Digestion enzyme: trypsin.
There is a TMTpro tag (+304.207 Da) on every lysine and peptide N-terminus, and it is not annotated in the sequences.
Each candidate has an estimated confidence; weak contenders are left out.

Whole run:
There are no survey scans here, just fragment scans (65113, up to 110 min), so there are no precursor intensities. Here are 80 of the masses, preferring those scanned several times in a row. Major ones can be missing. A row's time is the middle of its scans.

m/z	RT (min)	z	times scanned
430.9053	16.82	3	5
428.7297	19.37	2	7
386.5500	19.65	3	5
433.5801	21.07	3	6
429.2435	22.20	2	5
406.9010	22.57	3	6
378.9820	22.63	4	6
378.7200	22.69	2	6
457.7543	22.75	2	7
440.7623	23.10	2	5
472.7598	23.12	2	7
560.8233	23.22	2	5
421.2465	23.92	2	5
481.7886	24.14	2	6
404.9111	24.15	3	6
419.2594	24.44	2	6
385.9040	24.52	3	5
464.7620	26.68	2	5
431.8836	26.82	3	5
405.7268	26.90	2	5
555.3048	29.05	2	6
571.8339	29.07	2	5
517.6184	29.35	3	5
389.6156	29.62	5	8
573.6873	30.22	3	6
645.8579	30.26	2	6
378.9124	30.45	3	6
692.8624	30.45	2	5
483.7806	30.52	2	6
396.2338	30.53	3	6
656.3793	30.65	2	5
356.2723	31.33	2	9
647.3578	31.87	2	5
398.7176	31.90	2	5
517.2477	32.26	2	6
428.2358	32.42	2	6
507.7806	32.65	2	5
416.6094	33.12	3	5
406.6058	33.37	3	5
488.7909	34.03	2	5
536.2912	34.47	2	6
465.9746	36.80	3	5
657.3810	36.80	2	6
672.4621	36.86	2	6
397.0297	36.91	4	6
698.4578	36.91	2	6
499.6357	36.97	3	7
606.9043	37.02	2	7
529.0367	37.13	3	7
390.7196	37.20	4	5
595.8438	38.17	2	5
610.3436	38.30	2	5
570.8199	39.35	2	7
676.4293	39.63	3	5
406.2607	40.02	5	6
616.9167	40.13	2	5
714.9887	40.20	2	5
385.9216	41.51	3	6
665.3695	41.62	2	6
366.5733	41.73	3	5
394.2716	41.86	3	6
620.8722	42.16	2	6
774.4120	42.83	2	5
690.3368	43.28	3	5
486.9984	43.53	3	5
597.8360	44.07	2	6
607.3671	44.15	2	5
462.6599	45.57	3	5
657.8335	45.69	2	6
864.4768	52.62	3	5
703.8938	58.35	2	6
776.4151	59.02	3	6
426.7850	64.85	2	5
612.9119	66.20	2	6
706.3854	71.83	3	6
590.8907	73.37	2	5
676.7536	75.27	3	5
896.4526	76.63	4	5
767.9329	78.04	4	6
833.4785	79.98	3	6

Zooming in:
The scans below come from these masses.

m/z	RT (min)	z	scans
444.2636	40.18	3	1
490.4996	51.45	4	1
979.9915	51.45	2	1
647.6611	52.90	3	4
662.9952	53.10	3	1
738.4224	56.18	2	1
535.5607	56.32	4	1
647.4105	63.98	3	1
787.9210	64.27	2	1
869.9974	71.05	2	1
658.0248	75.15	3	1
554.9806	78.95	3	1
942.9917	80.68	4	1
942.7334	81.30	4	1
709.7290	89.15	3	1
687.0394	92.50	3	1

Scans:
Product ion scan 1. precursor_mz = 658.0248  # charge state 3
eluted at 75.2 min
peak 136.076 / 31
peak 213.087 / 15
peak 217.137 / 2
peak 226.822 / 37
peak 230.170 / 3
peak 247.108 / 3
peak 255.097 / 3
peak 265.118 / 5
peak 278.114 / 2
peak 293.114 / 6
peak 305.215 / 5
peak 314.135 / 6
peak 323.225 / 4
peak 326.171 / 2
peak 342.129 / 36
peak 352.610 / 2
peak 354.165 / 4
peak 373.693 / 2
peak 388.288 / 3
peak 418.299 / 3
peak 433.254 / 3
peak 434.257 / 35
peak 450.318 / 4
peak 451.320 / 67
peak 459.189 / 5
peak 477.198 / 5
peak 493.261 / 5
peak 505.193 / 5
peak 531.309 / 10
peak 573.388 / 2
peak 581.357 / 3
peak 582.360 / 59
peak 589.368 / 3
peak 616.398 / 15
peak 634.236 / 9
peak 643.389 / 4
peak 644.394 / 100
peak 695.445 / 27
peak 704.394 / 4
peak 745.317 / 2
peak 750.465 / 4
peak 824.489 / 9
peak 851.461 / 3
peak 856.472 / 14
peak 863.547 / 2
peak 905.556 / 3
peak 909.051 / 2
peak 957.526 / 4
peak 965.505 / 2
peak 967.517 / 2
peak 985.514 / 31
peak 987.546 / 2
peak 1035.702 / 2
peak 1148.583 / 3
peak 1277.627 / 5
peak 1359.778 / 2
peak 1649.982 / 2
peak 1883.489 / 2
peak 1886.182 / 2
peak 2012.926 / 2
Proposed sequence: EPLPDEYELMK
Assignment confidence: 99%
Close rivals: none close
Annotation: imm. Y (136.076), int(PD) (213.087), int(EY-CO) (265.118), int(EY) (293.114), tag ion (305.215), int(LPD) (326.171), int(PDE) (342.129), b1 (434.257), y1 (451.320), int(PDEY) (505.193), b2 (531.309), y2 (582.360), a3 (616.398), int(PDEYE) (634.236), b3 (644.394), y3 (695.445), y4 (824.489), b5 (856.472), a6 (957.526), b6 (985.514), y5 (987.546), b7 (1148.583), b8 (1277.627)

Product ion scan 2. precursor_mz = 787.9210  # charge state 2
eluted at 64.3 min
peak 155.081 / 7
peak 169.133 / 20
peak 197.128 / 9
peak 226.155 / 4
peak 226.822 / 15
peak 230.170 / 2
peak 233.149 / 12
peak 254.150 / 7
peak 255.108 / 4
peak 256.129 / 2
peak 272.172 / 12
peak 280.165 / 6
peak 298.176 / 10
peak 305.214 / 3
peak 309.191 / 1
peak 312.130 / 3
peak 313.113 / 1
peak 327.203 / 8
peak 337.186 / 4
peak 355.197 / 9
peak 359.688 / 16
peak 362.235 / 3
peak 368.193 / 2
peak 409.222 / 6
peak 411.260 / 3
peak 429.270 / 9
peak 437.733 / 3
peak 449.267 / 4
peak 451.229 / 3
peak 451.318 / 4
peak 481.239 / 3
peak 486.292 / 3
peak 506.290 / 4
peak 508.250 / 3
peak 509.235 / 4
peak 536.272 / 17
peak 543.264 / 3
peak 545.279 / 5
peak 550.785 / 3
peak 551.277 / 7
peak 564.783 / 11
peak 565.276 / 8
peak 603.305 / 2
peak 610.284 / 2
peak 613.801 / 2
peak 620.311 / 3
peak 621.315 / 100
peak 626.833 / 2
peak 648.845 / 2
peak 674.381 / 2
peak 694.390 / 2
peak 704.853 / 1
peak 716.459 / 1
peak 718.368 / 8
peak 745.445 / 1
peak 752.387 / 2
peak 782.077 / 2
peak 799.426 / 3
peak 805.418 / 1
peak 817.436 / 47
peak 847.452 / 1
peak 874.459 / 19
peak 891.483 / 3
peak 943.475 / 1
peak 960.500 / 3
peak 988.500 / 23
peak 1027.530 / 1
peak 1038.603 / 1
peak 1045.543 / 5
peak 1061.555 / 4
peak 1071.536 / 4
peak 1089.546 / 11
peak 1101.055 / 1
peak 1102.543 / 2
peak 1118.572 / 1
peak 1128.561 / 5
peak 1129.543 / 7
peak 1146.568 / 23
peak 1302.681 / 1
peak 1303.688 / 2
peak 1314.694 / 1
Proposed sequence: GSGDPVGNTGPVTI
Assignment confidence: 99%
Close rivals: none close
Annotation: int(GP) (155.081), int(PV-CO) (169.133), int(PV) (197.128), y2 (233.149), int(PVG) (254.150), int(TGP) (256.129), int(PVT-H2O) (280.165), int(PVT) (298.176), tag ion (305.214), int(TGPV) (355.197), b1 (362.235), int(PVGN) (368.193), y4-H2O (411.260), y4 (429.270), b2 (449.267), y5 (486.292), b3 (506.290), b4-H2O (603.305), b4 (621.315), b5 (718.368), b6-H2O (799.426), b6 (817.436), b7 (874.459), a8 (960.500), b8 (988.500), a9 (1061.555), b9-H2O (1071.536), b9 (1089.546), a10 (1118.572), b10-H2O (1128.561), b10-NH3 (1129.543), b10 (1146.568)

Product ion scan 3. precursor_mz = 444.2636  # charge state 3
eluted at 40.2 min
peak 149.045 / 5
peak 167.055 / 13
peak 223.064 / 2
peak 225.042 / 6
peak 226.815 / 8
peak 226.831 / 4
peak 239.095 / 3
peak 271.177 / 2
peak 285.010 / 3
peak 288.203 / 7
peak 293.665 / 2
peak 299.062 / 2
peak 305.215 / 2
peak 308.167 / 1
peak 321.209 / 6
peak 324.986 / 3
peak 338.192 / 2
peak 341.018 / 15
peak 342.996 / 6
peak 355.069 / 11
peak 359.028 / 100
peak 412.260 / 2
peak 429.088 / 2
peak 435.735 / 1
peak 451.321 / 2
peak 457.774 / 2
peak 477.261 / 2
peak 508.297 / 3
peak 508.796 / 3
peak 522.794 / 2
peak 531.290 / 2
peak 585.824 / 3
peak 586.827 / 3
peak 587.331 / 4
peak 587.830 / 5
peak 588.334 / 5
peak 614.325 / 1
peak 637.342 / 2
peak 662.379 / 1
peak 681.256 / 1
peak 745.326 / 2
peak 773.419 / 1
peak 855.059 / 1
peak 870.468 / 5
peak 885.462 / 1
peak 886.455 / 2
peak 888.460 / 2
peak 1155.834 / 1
Proposed sequence: RPEINEIR
Assignment confidence: 90%
Close rivals: none close
Annotation: y2-NH3 (271.177), y2 (288.203), tag ion (305.215), y7++ (435.735), b5++ (457.774), y4 (531.290), y6 (773.419), y7 (870.468)

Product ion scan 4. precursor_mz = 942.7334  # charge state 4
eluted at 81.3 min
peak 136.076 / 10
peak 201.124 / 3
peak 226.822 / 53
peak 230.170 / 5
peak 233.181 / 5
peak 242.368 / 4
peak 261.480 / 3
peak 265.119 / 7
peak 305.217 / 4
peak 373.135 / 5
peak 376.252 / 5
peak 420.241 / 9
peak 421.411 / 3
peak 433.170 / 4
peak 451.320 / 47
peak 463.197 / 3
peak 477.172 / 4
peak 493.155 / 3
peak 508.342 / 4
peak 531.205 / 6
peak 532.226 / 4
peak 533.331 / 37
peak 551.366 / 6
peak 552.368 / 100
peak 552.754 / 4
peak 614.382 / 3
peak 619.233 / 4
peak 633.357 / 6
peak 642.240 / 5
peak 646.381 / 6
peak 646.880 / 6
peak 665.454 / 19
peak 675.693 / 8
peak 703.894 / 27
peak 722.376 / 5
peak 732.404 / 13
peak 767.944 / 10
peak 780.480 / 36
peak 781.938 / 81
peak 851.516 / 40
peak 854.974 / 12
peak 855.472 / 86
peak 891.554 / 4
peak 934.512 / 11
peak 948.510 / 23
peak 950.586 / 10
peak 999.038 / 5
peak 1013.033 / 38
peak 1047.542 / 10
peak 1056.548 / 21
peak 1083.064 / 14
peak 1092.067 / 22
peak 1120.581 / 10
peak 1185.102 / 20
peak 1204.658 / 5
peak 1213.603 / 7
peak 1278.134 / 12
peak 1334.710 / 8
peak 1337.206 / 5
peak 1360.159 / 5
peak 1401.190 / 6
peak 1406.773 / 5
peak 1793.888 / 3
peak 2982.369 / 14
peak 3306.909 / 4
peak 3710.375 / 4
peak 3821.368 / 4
Proposed sequence: AAGEKPENGVFWESAGEGEYTVADITK
Assignment confidence: 90%
Close rivals: none close
Annotation: imm. Y (136.076), tag ion (305.217), int(GEGE) (373.135), b1 (376.252), y1 (451.320), int(FWE) (463.197), b5++ (533.331), y2 (552.368), b4 (633.357), b7++ (646.381), b7++ 13C (646.880), y3 (665.454), y4 (780.480), y5 (851.516), b11++ (854.974), y6 (950.586), b14-NH3++ (1047.542), b15-NH3++ (1083.064), b21-NH3++ (1401.190)

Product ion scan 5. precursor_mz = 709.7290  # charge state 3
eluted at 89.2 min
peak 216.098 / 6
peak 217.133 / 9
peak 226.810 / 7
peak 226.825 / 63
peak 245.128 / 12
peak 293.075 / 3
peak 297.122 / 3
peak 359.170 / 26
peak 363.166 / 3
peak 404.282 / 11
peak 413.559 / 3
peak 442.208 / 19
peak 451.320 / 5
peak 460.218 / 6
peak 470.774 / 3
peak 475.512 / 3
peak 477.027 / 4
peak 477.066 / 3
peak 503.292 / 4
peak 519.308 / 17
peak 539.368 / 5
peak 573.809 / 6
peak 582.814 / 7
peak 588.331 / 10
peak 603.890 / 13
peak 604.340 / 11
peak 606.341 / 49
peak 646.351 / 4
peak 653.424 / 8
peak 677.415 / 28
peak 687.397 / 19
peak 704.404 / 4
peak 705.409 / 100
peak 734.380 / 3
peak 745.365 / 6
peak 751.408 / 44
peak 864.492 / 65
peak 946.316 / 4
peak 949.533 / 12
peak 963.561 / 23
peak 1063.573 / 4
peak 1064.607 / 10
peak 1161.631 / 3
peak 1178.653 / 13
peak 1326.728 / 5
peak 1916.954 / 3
Proposed sequence: VDSVPFNTVIFTNLTR
Assignment confidence: 99%
Close rivals: none close
Annotation: int(NT) (216.098), int(PF-CO) (217.133), int(PF) (245.128), int(PFN) (359.170), int(FNT) (363.166), b1 (404.282), int(PFNT) (460.218), y4 (503.292), b2 (519.308), b3-H2O (588.331), y5 (604.340), b3 (606.341), a4 (677.415), b4-H2O (687.397), b4 (705.409), y6-NH3 (734.380), y6 (751.408), y7 (864.492), b6 (949.533), y8 (963.561), b7 (1063.573), y9 (1064.607), y10-NH3 (1161.631), y10 (1178.653)

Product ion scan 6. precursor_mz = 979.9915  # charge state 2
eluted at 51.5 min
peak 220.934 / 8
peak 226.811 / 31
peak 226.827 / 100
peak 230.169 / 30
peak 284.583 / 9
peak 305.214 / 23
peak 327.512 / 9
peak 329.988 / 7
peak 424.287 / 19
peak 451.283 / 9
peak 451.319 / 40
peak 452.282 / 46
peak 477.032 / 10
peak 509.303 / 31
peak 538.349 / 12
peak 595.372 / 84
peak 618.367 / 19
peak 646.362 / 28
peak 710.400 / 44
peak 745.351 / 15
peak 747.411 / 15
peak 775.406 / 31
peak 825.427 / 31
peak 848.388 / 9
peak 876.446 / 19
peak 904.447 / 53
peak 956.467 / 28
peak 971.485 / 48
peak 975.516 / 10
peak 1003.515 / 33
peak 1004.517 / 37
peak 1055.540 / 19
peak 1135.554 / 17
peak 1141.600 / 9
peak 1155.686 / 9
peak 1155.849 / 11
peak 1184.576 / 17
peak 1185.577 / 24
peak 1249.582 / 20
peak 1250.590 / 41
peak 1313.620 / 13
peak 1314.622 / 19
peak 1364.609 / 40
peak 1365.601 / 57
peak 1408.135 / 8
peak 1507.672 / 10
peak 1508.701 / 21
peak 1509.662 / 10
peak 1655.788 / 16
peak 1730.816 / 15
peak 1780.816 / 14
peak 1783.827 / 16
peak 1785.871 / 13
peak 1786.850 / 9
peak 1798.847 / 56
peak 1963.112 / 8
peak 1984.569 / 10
Proposed sequence: FGHEEVMDDGSK
Assignment confidence: 99%
Close rivals: none close
Annotation: tag ion (305.214), a1 (424.287), y1 (451.319), b1 (452.282), b2 (509.303), y2 (538.349), y3 (595.372), a3 (618.367), b3 (646.362), y4 (710.400), y11-H2O++ (745.351), a4 (747.411), b4 (775.406), y5 (825.427), a5 (876.446), b5 (904.447), y6 (956.467), precursor-NH3++ (971.485), a6 (975.516), b6 (1003.515), b6 13C (1004.517), y7 (1055.540), y8 (1184.576), y8 13C (1185.577), b8 (1249.582), y9 (1313.620), y9 13C (1314.622), b9 (1364.609), b9 13C (1365.601)

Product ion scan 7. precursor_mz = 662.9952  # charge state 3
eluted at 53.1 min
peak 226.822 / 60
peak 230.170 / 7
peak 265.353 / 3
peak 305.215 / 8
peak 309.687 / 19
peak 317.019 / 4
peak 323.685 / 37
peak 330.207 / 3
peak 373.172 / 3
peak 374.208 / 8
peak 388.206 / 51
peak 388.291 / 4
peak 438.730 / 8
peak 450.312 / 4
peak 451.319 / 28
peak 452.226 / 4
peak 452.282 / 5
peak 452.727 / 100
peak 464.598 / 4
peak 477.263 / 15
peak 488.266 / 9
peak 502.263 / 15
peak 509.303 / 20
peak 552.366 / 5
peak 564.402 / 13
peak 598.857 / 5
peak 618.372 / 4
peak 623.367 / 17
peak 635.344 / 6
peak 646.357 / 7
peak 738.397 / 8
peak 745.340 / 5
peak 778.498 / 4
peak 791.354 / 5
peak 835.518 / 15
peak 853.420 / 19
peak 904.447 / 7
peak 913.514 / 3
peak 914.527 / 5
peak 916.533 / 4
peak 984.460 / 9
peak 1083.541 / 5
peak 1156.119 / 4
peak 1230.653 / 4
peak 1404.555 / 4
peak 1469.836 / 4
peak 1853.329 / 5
Relative to scan 6, this peptide measures about 28.00 Da heavier. Shared peaks include that scan's b1, b2, b3, b5 and y1. Moved by the same mass: scan 6's y3 to 623.367, y4 to 738.397, y5 to 853.420, y6 to 984.460.
Proposed sequence: FGHEEVMDDGS(fo)K
Assignment confidence: 90%
Close rivals: none close
Annotation: tag ion (305.215), b3++ (323.685), b4++ (388.206), y1 (451.319), b1 (452.282), b5++ (452.727), b6++ (502.263), b2 (509.303), a3 (618.372), y3 (623.367), b3 (646.357), y4 (738.397), y5 (853.420), b5 (904.447), y6 (984.460)

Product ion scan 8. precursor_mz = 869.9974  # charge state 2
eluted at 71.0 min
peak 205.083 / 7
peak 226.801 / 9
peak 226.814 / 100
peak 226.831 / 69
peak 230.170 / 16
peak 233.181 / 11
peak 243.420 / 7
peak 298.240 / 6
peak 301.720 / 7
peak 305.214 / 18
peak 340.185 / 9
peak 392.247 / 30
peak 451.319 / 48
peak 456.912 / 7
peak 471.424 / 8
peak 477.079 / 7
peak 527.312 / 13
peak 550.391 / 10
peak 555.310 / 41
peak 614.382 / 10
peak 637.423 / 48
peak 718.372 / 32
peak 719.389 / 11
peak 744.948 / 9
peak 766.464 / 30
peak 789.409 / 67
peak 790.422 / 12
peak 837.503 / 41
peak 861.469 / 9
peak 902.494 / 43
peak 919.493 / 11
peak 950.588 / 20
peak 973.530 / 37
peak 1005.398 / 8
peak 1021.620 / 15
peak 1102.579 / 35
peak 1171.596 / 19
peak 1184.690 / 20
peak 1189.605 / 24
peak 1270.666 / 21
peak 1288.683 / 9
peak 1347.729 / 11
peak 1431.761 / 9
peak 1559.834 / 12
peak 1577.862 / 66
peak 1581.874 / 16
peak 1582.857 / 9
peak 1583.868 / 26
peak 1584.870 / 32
Proposed sequence: SYYALAESVK
Assignment confidence: 99%
Close rivals: none close
Annotation: tag ion (305.214), b1 (392.247), y1 (451.319), a2 (527.312), y2 (550.391), b2 (555.310), y3 (637.423), b3 (718.372), y4 (766.464), b4 (789.409), y5 (837.503), b5 (902.494), y6 (950.588), b6 (973.530), y7 (1021.620), b7 (1102.579), b8-H2O (1171.596), y8 (1184.690), b8 (1189.605), b9-H2O (1270.666), b9 (1288.683)

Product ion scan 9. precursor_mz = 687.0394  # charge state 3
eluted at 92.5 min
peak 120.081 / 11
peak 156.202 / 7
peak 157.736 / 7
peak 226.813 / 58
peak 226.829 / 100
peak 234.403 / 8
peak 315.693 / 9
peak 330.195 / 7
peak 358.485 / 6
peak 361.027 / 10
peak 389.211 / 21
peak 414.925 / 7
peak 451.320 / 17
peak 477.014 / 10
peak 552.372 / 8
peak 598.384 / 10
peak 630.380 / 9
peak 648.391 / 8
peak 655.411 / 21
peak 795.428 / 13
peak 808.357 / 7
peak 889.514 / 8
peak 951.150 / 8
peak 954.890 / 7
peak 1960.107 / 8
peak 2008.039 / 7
Proposed sequence: ELTM(ox)VFESFGFK
Assignment confidence: 99%
Close rivals: none close
Annotation: imm. F (120.081), y1 (451.320), y2 (598.384), b3-H2O (630.380), b3 (648.391), y3 (655.411), b4 (795.428), y5 (889.514)

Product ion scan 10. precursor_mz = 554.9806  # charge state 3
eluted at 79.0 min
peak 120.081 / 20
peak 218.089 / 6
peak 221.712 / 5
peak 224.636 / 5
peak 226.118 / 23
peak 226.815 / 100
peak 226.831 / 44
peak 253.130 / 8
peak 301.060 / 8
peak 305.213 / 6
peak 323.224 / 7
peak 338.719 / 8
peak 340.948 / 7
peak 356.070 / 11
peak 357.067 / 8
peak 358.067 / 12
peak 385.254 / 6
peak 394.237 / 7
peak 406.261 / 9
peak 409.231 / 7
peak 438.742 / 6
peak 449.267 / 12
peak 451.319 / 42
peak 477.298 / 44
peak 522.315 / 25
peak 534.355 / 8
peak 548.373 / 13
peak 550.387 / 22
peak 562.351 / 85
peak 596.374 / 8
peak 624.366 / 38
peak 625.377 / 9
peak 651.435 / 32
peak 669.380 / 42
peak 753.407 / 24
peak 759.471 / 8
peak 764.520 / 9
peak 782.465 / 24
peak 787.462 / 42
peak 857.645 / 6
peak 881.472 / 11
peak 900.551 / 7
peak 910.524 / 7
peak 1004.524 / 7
Proposed sequence: TAFEQLFIRPH
Assignment confidence: 99%
Close rivals: none close
Annotation: imm. F (120.081), y2 (253.130), tag ion (305.213), b1 (406.261), y3 (409.231), b2 (477.298), y4 (522.315), a3 (596.374), b3 (624.366), y5 (669.380), b4 (753.407), y6 (782.465), b5 (881.472), y7 (910.524)

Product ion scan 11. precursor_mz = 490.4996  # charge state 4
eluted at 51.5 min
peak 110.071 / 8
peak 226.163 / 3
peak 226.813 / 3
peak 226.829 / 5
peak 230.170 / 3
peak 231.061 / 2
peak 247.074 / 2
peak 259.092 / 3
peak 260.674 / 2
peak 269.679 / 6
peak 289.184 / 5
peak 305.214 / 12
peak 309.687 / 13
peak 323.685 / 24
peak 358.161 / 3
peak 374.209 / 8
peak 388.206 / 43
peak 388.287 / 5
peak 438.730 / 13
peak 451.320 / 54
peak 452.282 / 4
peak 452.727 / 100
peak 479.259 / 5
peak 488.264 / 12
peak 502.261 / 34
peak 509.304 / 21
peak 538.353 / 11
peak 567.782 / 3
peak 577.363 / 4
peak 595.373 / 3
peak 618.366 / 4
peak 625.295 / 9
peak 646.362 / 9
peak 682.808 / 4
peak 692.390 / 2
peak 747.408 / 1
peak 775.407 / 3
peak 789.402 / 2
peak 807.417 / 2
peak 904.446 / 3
The same neutral mass as scan 6, at another charge and at about the same time. Recurring here: scan 6's b1, b2, b3, b4, b5, y1, y2 and y3.
Proposed sequence: FGHEEVMDDGSK
Assignment confidence: 99%
Close rivals: none close
Annotation: imm. H (110.071), y1++ (226.163), int(DD) (231.061), int(MD) (247.074), int(EE) (259.092), y2-H2O++ (260.674), y2++ (269.679), y3-H2O++ (289.184), tag ion (305.214), b3++ (323.685), int(EEV) (358.161), b4++ (388.206), y1 (451.320), b1 (452.282), b5++ (452.727), b6++ (502.261), b2 (509.304), y2 (538.353), b7++ (567.782), y3-H2O (577.363), y3 (595.373), a3 (618.366), b8++ (625.295), b3 (646.362), b9++ (682.808), y4-H2O (692.390), a4 (747.408), b4 (775.407), y5-H2O (807.417), b5 (904.446)

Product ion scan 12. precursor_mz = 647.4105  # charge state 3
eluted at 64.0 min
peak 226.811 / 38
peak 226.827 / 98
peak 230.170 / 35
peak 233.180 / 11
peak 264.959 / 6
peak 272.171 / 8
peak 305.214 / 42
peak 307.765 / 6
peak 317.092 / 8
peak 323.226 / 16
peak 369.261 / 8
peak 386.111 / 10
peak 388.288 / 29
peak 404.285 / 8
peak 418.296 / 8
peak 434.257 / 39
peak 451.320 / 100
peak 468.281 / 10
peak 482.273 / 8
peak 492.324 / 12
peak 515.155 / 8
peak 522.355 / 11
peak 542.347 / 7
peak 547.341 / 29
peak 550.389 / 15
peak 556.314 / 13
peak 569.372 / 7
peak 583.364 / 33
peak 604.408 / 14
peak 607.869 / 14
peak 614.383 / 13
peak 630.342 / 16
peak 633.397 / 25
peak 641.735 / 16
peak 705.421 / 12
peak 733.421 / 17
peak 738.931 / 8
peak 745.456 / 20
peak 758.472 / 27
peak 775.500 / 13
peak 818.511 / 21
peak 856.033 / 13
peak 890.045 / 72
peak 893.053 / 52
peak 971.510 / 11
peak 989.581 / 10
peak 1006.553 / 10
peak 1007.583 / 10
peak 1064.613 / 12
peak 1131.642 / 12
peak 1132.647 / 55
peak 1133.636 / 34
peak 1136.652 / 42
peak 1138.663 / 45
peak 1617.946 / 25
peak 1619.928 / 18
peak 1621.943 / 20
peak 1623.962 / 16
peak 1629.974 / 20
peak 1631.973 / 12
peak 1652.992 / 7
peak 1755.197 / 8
Proposed sequence: ELWKQPVK
Assignment confidence: 99%
Close rivals: none close
Annotation: tag ion (305.214), b1 (434.257), y1 (451.320), b2 (547.341), y2 (550.389), b4++ (583.364), y5++ (604.408), precursor-NH3+++ (641.735), a3 (705.421), b3 (733.421), b7++ (745.456), y4-NH3 (758.472), y4 (775.500)

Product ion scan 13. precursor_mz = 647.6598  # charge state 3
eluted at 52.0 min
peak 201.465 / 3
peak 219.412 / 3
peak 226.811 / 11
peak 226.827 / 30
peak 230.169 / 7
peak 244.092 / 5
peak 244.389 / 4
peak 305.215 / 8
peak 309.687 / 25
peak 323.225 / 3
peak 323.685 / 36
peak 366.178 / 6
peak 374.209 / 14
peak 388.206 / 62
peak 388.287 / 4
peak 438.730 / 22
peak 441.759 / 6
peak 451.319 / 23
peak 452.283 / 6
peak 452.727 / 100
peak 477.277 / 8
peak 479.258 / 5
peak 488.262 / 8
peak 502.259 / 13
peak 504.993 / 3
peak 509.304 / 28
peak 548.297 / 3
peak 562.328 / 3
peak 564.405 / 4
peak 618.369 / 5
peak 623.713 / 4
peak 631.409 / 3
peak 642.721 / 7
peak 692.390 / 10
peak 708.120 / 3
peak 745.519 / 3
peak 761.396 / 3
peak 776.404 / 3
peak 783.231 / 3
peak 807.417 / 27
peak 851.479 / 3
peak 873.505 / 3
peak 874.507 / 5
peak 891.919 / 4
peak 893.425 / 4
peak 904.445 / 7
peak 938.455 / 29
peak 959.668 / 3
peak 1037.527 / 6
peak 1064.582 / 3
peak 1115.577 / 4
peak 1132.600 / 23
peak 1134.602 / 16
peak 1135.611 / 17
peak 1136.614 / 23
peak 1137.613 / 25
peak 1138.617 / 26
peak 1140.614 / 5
Proposed sequence: FGHEEVMDD(-h2o)GSK
Assignment confidence: 50%
Close rivals: FGHEEVMDDGS(-h2o)K (confidence 35%); FGHEEVMD(-h2o)DGSK (confidence 5%)
Annotation, assuming the first: tag ion (305.215), b3++ (323.685), b4++ (388.206), y1 (451.319), b1 (452.283), b5++ (452.727), b6++ (502.259), b2 (509.304), a3 (618.369), y4 (692.390), y5 (807.417), b5 (904.445), y6 (938.455), y7 (1037.527)

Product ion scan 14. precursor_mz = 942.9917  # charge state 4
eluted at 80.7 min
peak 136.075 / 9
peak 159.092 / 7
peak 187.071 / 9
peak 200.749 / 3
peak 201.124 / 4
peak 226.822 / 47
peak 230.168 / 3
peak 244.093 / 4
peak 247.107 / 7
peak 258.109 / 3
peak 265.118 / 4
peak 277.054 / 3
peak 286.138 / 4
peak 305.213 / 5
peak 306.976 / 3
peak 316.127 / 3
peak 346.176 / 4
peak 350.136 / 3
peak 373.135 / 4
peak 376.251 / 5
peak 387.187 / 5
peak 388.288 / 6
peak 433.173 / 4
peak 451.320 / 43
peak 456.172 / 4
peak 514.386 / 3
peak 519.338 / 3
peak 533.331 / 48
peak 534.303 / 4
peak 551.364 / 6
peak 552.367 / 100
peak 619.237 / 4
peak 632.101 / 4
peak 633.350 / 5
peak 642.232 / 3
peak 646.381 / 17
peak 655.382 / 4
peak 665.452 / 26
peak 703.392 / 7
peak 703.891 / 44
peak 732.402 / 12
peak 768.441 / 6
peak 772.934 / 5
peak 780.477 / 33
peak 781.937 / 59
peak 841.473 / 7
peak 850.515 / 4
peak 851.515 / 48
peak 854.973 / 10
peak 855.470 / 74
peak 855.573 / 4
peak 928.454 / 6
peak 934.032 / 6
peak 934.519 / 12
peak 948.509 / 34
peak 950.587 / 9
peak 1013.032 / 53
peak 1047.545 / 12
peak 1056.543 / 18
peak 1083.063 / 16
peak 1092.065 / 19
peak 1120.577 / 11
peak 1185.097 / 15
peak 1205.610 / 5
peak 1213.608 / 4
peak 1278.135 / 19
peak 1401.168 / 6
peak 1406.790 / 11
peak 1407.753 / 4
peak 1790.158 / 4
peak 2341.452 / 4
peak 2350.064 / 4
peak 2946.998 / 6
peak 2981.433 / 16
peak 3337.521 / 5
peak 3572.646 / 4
Against scan 4, this peptide measures about 1.03 Da heavier. Shared peaks include that scan's b5++, b7++, y1, y2, y3, y4, y5 and y6.
Proposed sequence: AAGEKPEN(deam)GVFWESAGEGEYTVADITK
Assignment confidence: 99%
Close rivals: none close
Annotation: imm. Y (136.075), imm. W (159.092), int(GE) (187.071), int(TV) (201.124), int(GEG) (244.093), int(YT-H2O) (247.107), int(AGE) (258.109), int(YT) (265.118), int(VAD) (286.138), tag ion (305.213), int(WE) (316.127), int(GEY) (350.136), int(GEGE) (373.135), b1 (376.251), int(TVAD) (387.187), y1 (451.320), b5++ (533.331), y2 (552.367), b4 (633.350), b7++ (646.381), y3 (665.452), b8++ (703.891), b9++ (732.402), b10-H2O++ (772.934), y4 (780.477), b10++ (781.937), y5 (851.515), b11++ (855.470), b12++ (948.509), y6 (950.587), b13++ (1013.032), b14-H2O++ (1047.545), b14++ (1056.543), b15-H2O++ (1083.063), b15++ (1092.065), b16++ (1120.577), b17++ (1185.097), b18++ (1213.608), b19++ (1278.135), b21-H2O++ (1401.168)

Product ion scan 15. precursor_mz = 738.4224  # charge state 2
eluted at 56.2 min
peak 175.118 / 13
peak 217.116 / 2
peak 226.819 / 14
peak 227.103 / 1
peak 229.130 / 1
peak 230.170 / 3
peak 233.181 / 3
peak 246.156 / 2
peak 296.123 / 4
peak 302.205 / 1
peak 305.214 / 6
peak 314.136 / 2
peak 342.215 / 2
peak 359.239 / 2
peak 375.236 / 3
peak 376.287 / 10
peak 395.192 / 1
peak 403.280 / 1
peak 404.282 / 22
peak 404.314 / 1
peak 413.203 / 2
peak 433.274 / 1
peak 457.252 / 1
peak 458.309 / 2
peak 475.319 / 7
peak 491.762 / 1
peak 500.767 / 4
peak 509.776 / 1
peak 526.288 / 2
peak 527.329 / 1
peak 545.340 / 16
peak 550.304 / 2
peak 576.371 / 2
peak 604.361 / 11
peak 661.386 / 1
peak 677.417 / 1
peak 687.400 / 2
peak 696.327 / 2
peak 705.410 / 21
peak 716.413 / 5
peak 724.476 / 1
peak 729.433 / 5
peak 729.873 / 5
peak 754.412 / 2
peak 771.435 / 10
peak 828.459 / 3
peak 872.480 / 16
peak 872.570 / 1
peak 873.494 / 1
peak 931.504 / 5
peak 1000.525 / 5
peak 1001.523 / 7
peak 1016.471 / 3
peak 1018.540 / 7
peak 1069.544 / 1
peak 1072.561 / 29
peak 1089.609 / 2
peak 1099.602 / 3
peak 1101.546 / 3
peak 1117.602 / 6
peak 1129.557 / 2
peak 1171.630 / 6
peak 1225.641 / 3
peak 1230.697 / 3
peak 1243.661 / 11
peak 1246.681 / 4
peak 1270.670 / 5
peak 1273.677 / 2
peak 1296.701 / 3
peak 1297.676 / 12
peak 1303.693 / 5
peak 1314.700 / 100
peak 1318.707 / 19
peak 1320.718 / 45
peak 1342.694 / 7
Proposed sequence: VAETPESVIAR
Assignment confidence: 99%
Close rivals: none close
Annotation: y1 (175.118), y2-NH3 (229.130), y2 (246.156), int(PES-H2O) (296.123), tag ion (305.214), int(PES) (314.136), y3-NH3 (342.215), y3 (359.239), a1 (376.287), b1 (404.282), int(PESV) (413.203), y4 (458.309), b2 (475.319), int(PESVI) (526.288), y5-H2O (527.329), y5 (545.340), a3 (576.371), b3 (604.361), a4 (677.417), b4-H2O (687.400), b4 (705.410), y7-NH3 (754.412), y7 (771.435), y8 (872.480), b6 (931.504), b7-H2O (1000.525), y9 (1001.523), b7 (1018.540), y10 (1072.561), a8 (1089.609), b8-H2O (1099.602), b8 (1117.602), b9 (1230.697)

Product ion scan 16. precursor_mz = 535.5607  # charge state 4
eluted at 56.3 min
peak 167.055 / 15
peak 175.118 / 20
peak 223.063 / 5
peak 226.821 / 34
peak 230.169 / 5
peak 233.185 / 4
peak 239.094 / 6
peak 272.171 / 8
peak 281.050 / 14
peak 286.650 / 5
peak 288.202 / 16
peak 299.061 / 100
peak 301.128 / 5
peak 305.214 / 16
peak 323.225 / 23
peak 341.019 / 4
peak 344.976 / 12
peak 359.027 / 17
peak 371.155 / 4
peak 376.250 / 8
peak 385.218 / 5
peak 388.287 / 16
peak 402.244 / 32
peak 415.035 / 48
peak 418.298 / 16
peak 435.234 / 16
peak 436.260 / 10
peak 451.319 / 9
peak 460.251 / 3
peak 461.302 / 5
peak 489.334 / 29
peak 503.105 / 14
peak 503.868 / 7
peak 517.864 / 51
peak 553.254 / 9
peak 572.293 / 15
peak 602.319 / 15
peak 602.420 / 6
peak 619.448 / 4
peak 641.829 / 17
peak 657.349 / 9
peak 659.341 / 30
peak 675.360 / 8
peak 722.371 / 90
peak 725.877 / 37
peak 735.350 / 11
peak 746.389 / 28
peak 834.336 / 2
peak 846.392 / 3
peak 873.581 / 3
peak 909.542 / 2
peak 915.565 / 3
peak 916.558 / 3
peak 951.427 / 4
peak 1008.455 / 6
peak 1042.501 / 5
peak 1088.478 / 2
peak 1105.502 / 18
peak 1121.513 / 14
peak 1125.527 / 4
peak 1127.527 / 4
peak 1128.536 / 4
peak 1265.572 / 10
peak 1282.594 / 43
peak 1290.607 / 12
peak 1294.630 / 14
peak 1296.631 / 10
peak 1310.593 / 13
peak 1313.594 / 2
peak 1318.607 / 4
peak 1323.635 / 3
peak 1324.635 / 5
Proposed sequence: LALKPGSEYHYPR
Assignment confidence: 99%
Close rivals: none close
Annotation: y1 (175.118), y2 (272.171), y4++ (286.650), tag ion (305.214), int(PGSE) (371.155), b1 (418.298), y3 (435.234), b2 (489.334), b4++ (517.864), y9++ (553.254), y4 (572.293), b3 (602.420), y5 (735.350), y6-H2O (846.392), y7 (951.427), y8 (1008.455), y9-NH3 (1088.478), y9 (1105.502)

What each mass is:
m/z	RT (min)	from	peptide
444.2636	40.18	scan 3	RPEINEIR
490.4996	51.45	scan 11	FGHEEVMDDGSK
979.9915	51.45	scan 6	FGHEEVMDDGSK
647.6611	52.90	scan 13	FGHEEVMDD(-h2o)GSK (site uncertain)
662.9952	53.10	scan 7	FGHEEVMDDGS(fo)K
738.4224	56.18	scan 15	VAETPESVIAR
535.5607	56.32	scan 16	LALKPGSEYHYPR
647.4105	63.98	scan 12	ELWKQPVK
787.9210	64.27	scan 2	GSGDPVGNTGPVTI
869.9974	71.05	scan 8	SYYALAESVK
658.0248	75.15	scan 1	EPLPDEYELMK
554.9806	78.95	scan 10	TAFEQLFIRPH
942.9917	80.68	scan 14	AAGEKPEN(deam)GVFWESAGEGEYTVADITK
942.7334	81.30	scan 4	AAGEKPENGVFWESAGEGEYTVADITK
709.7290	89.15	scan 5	VDSVPFNTVIFTNLTR
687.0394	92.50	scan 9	ELTM(ox)VFESFGFK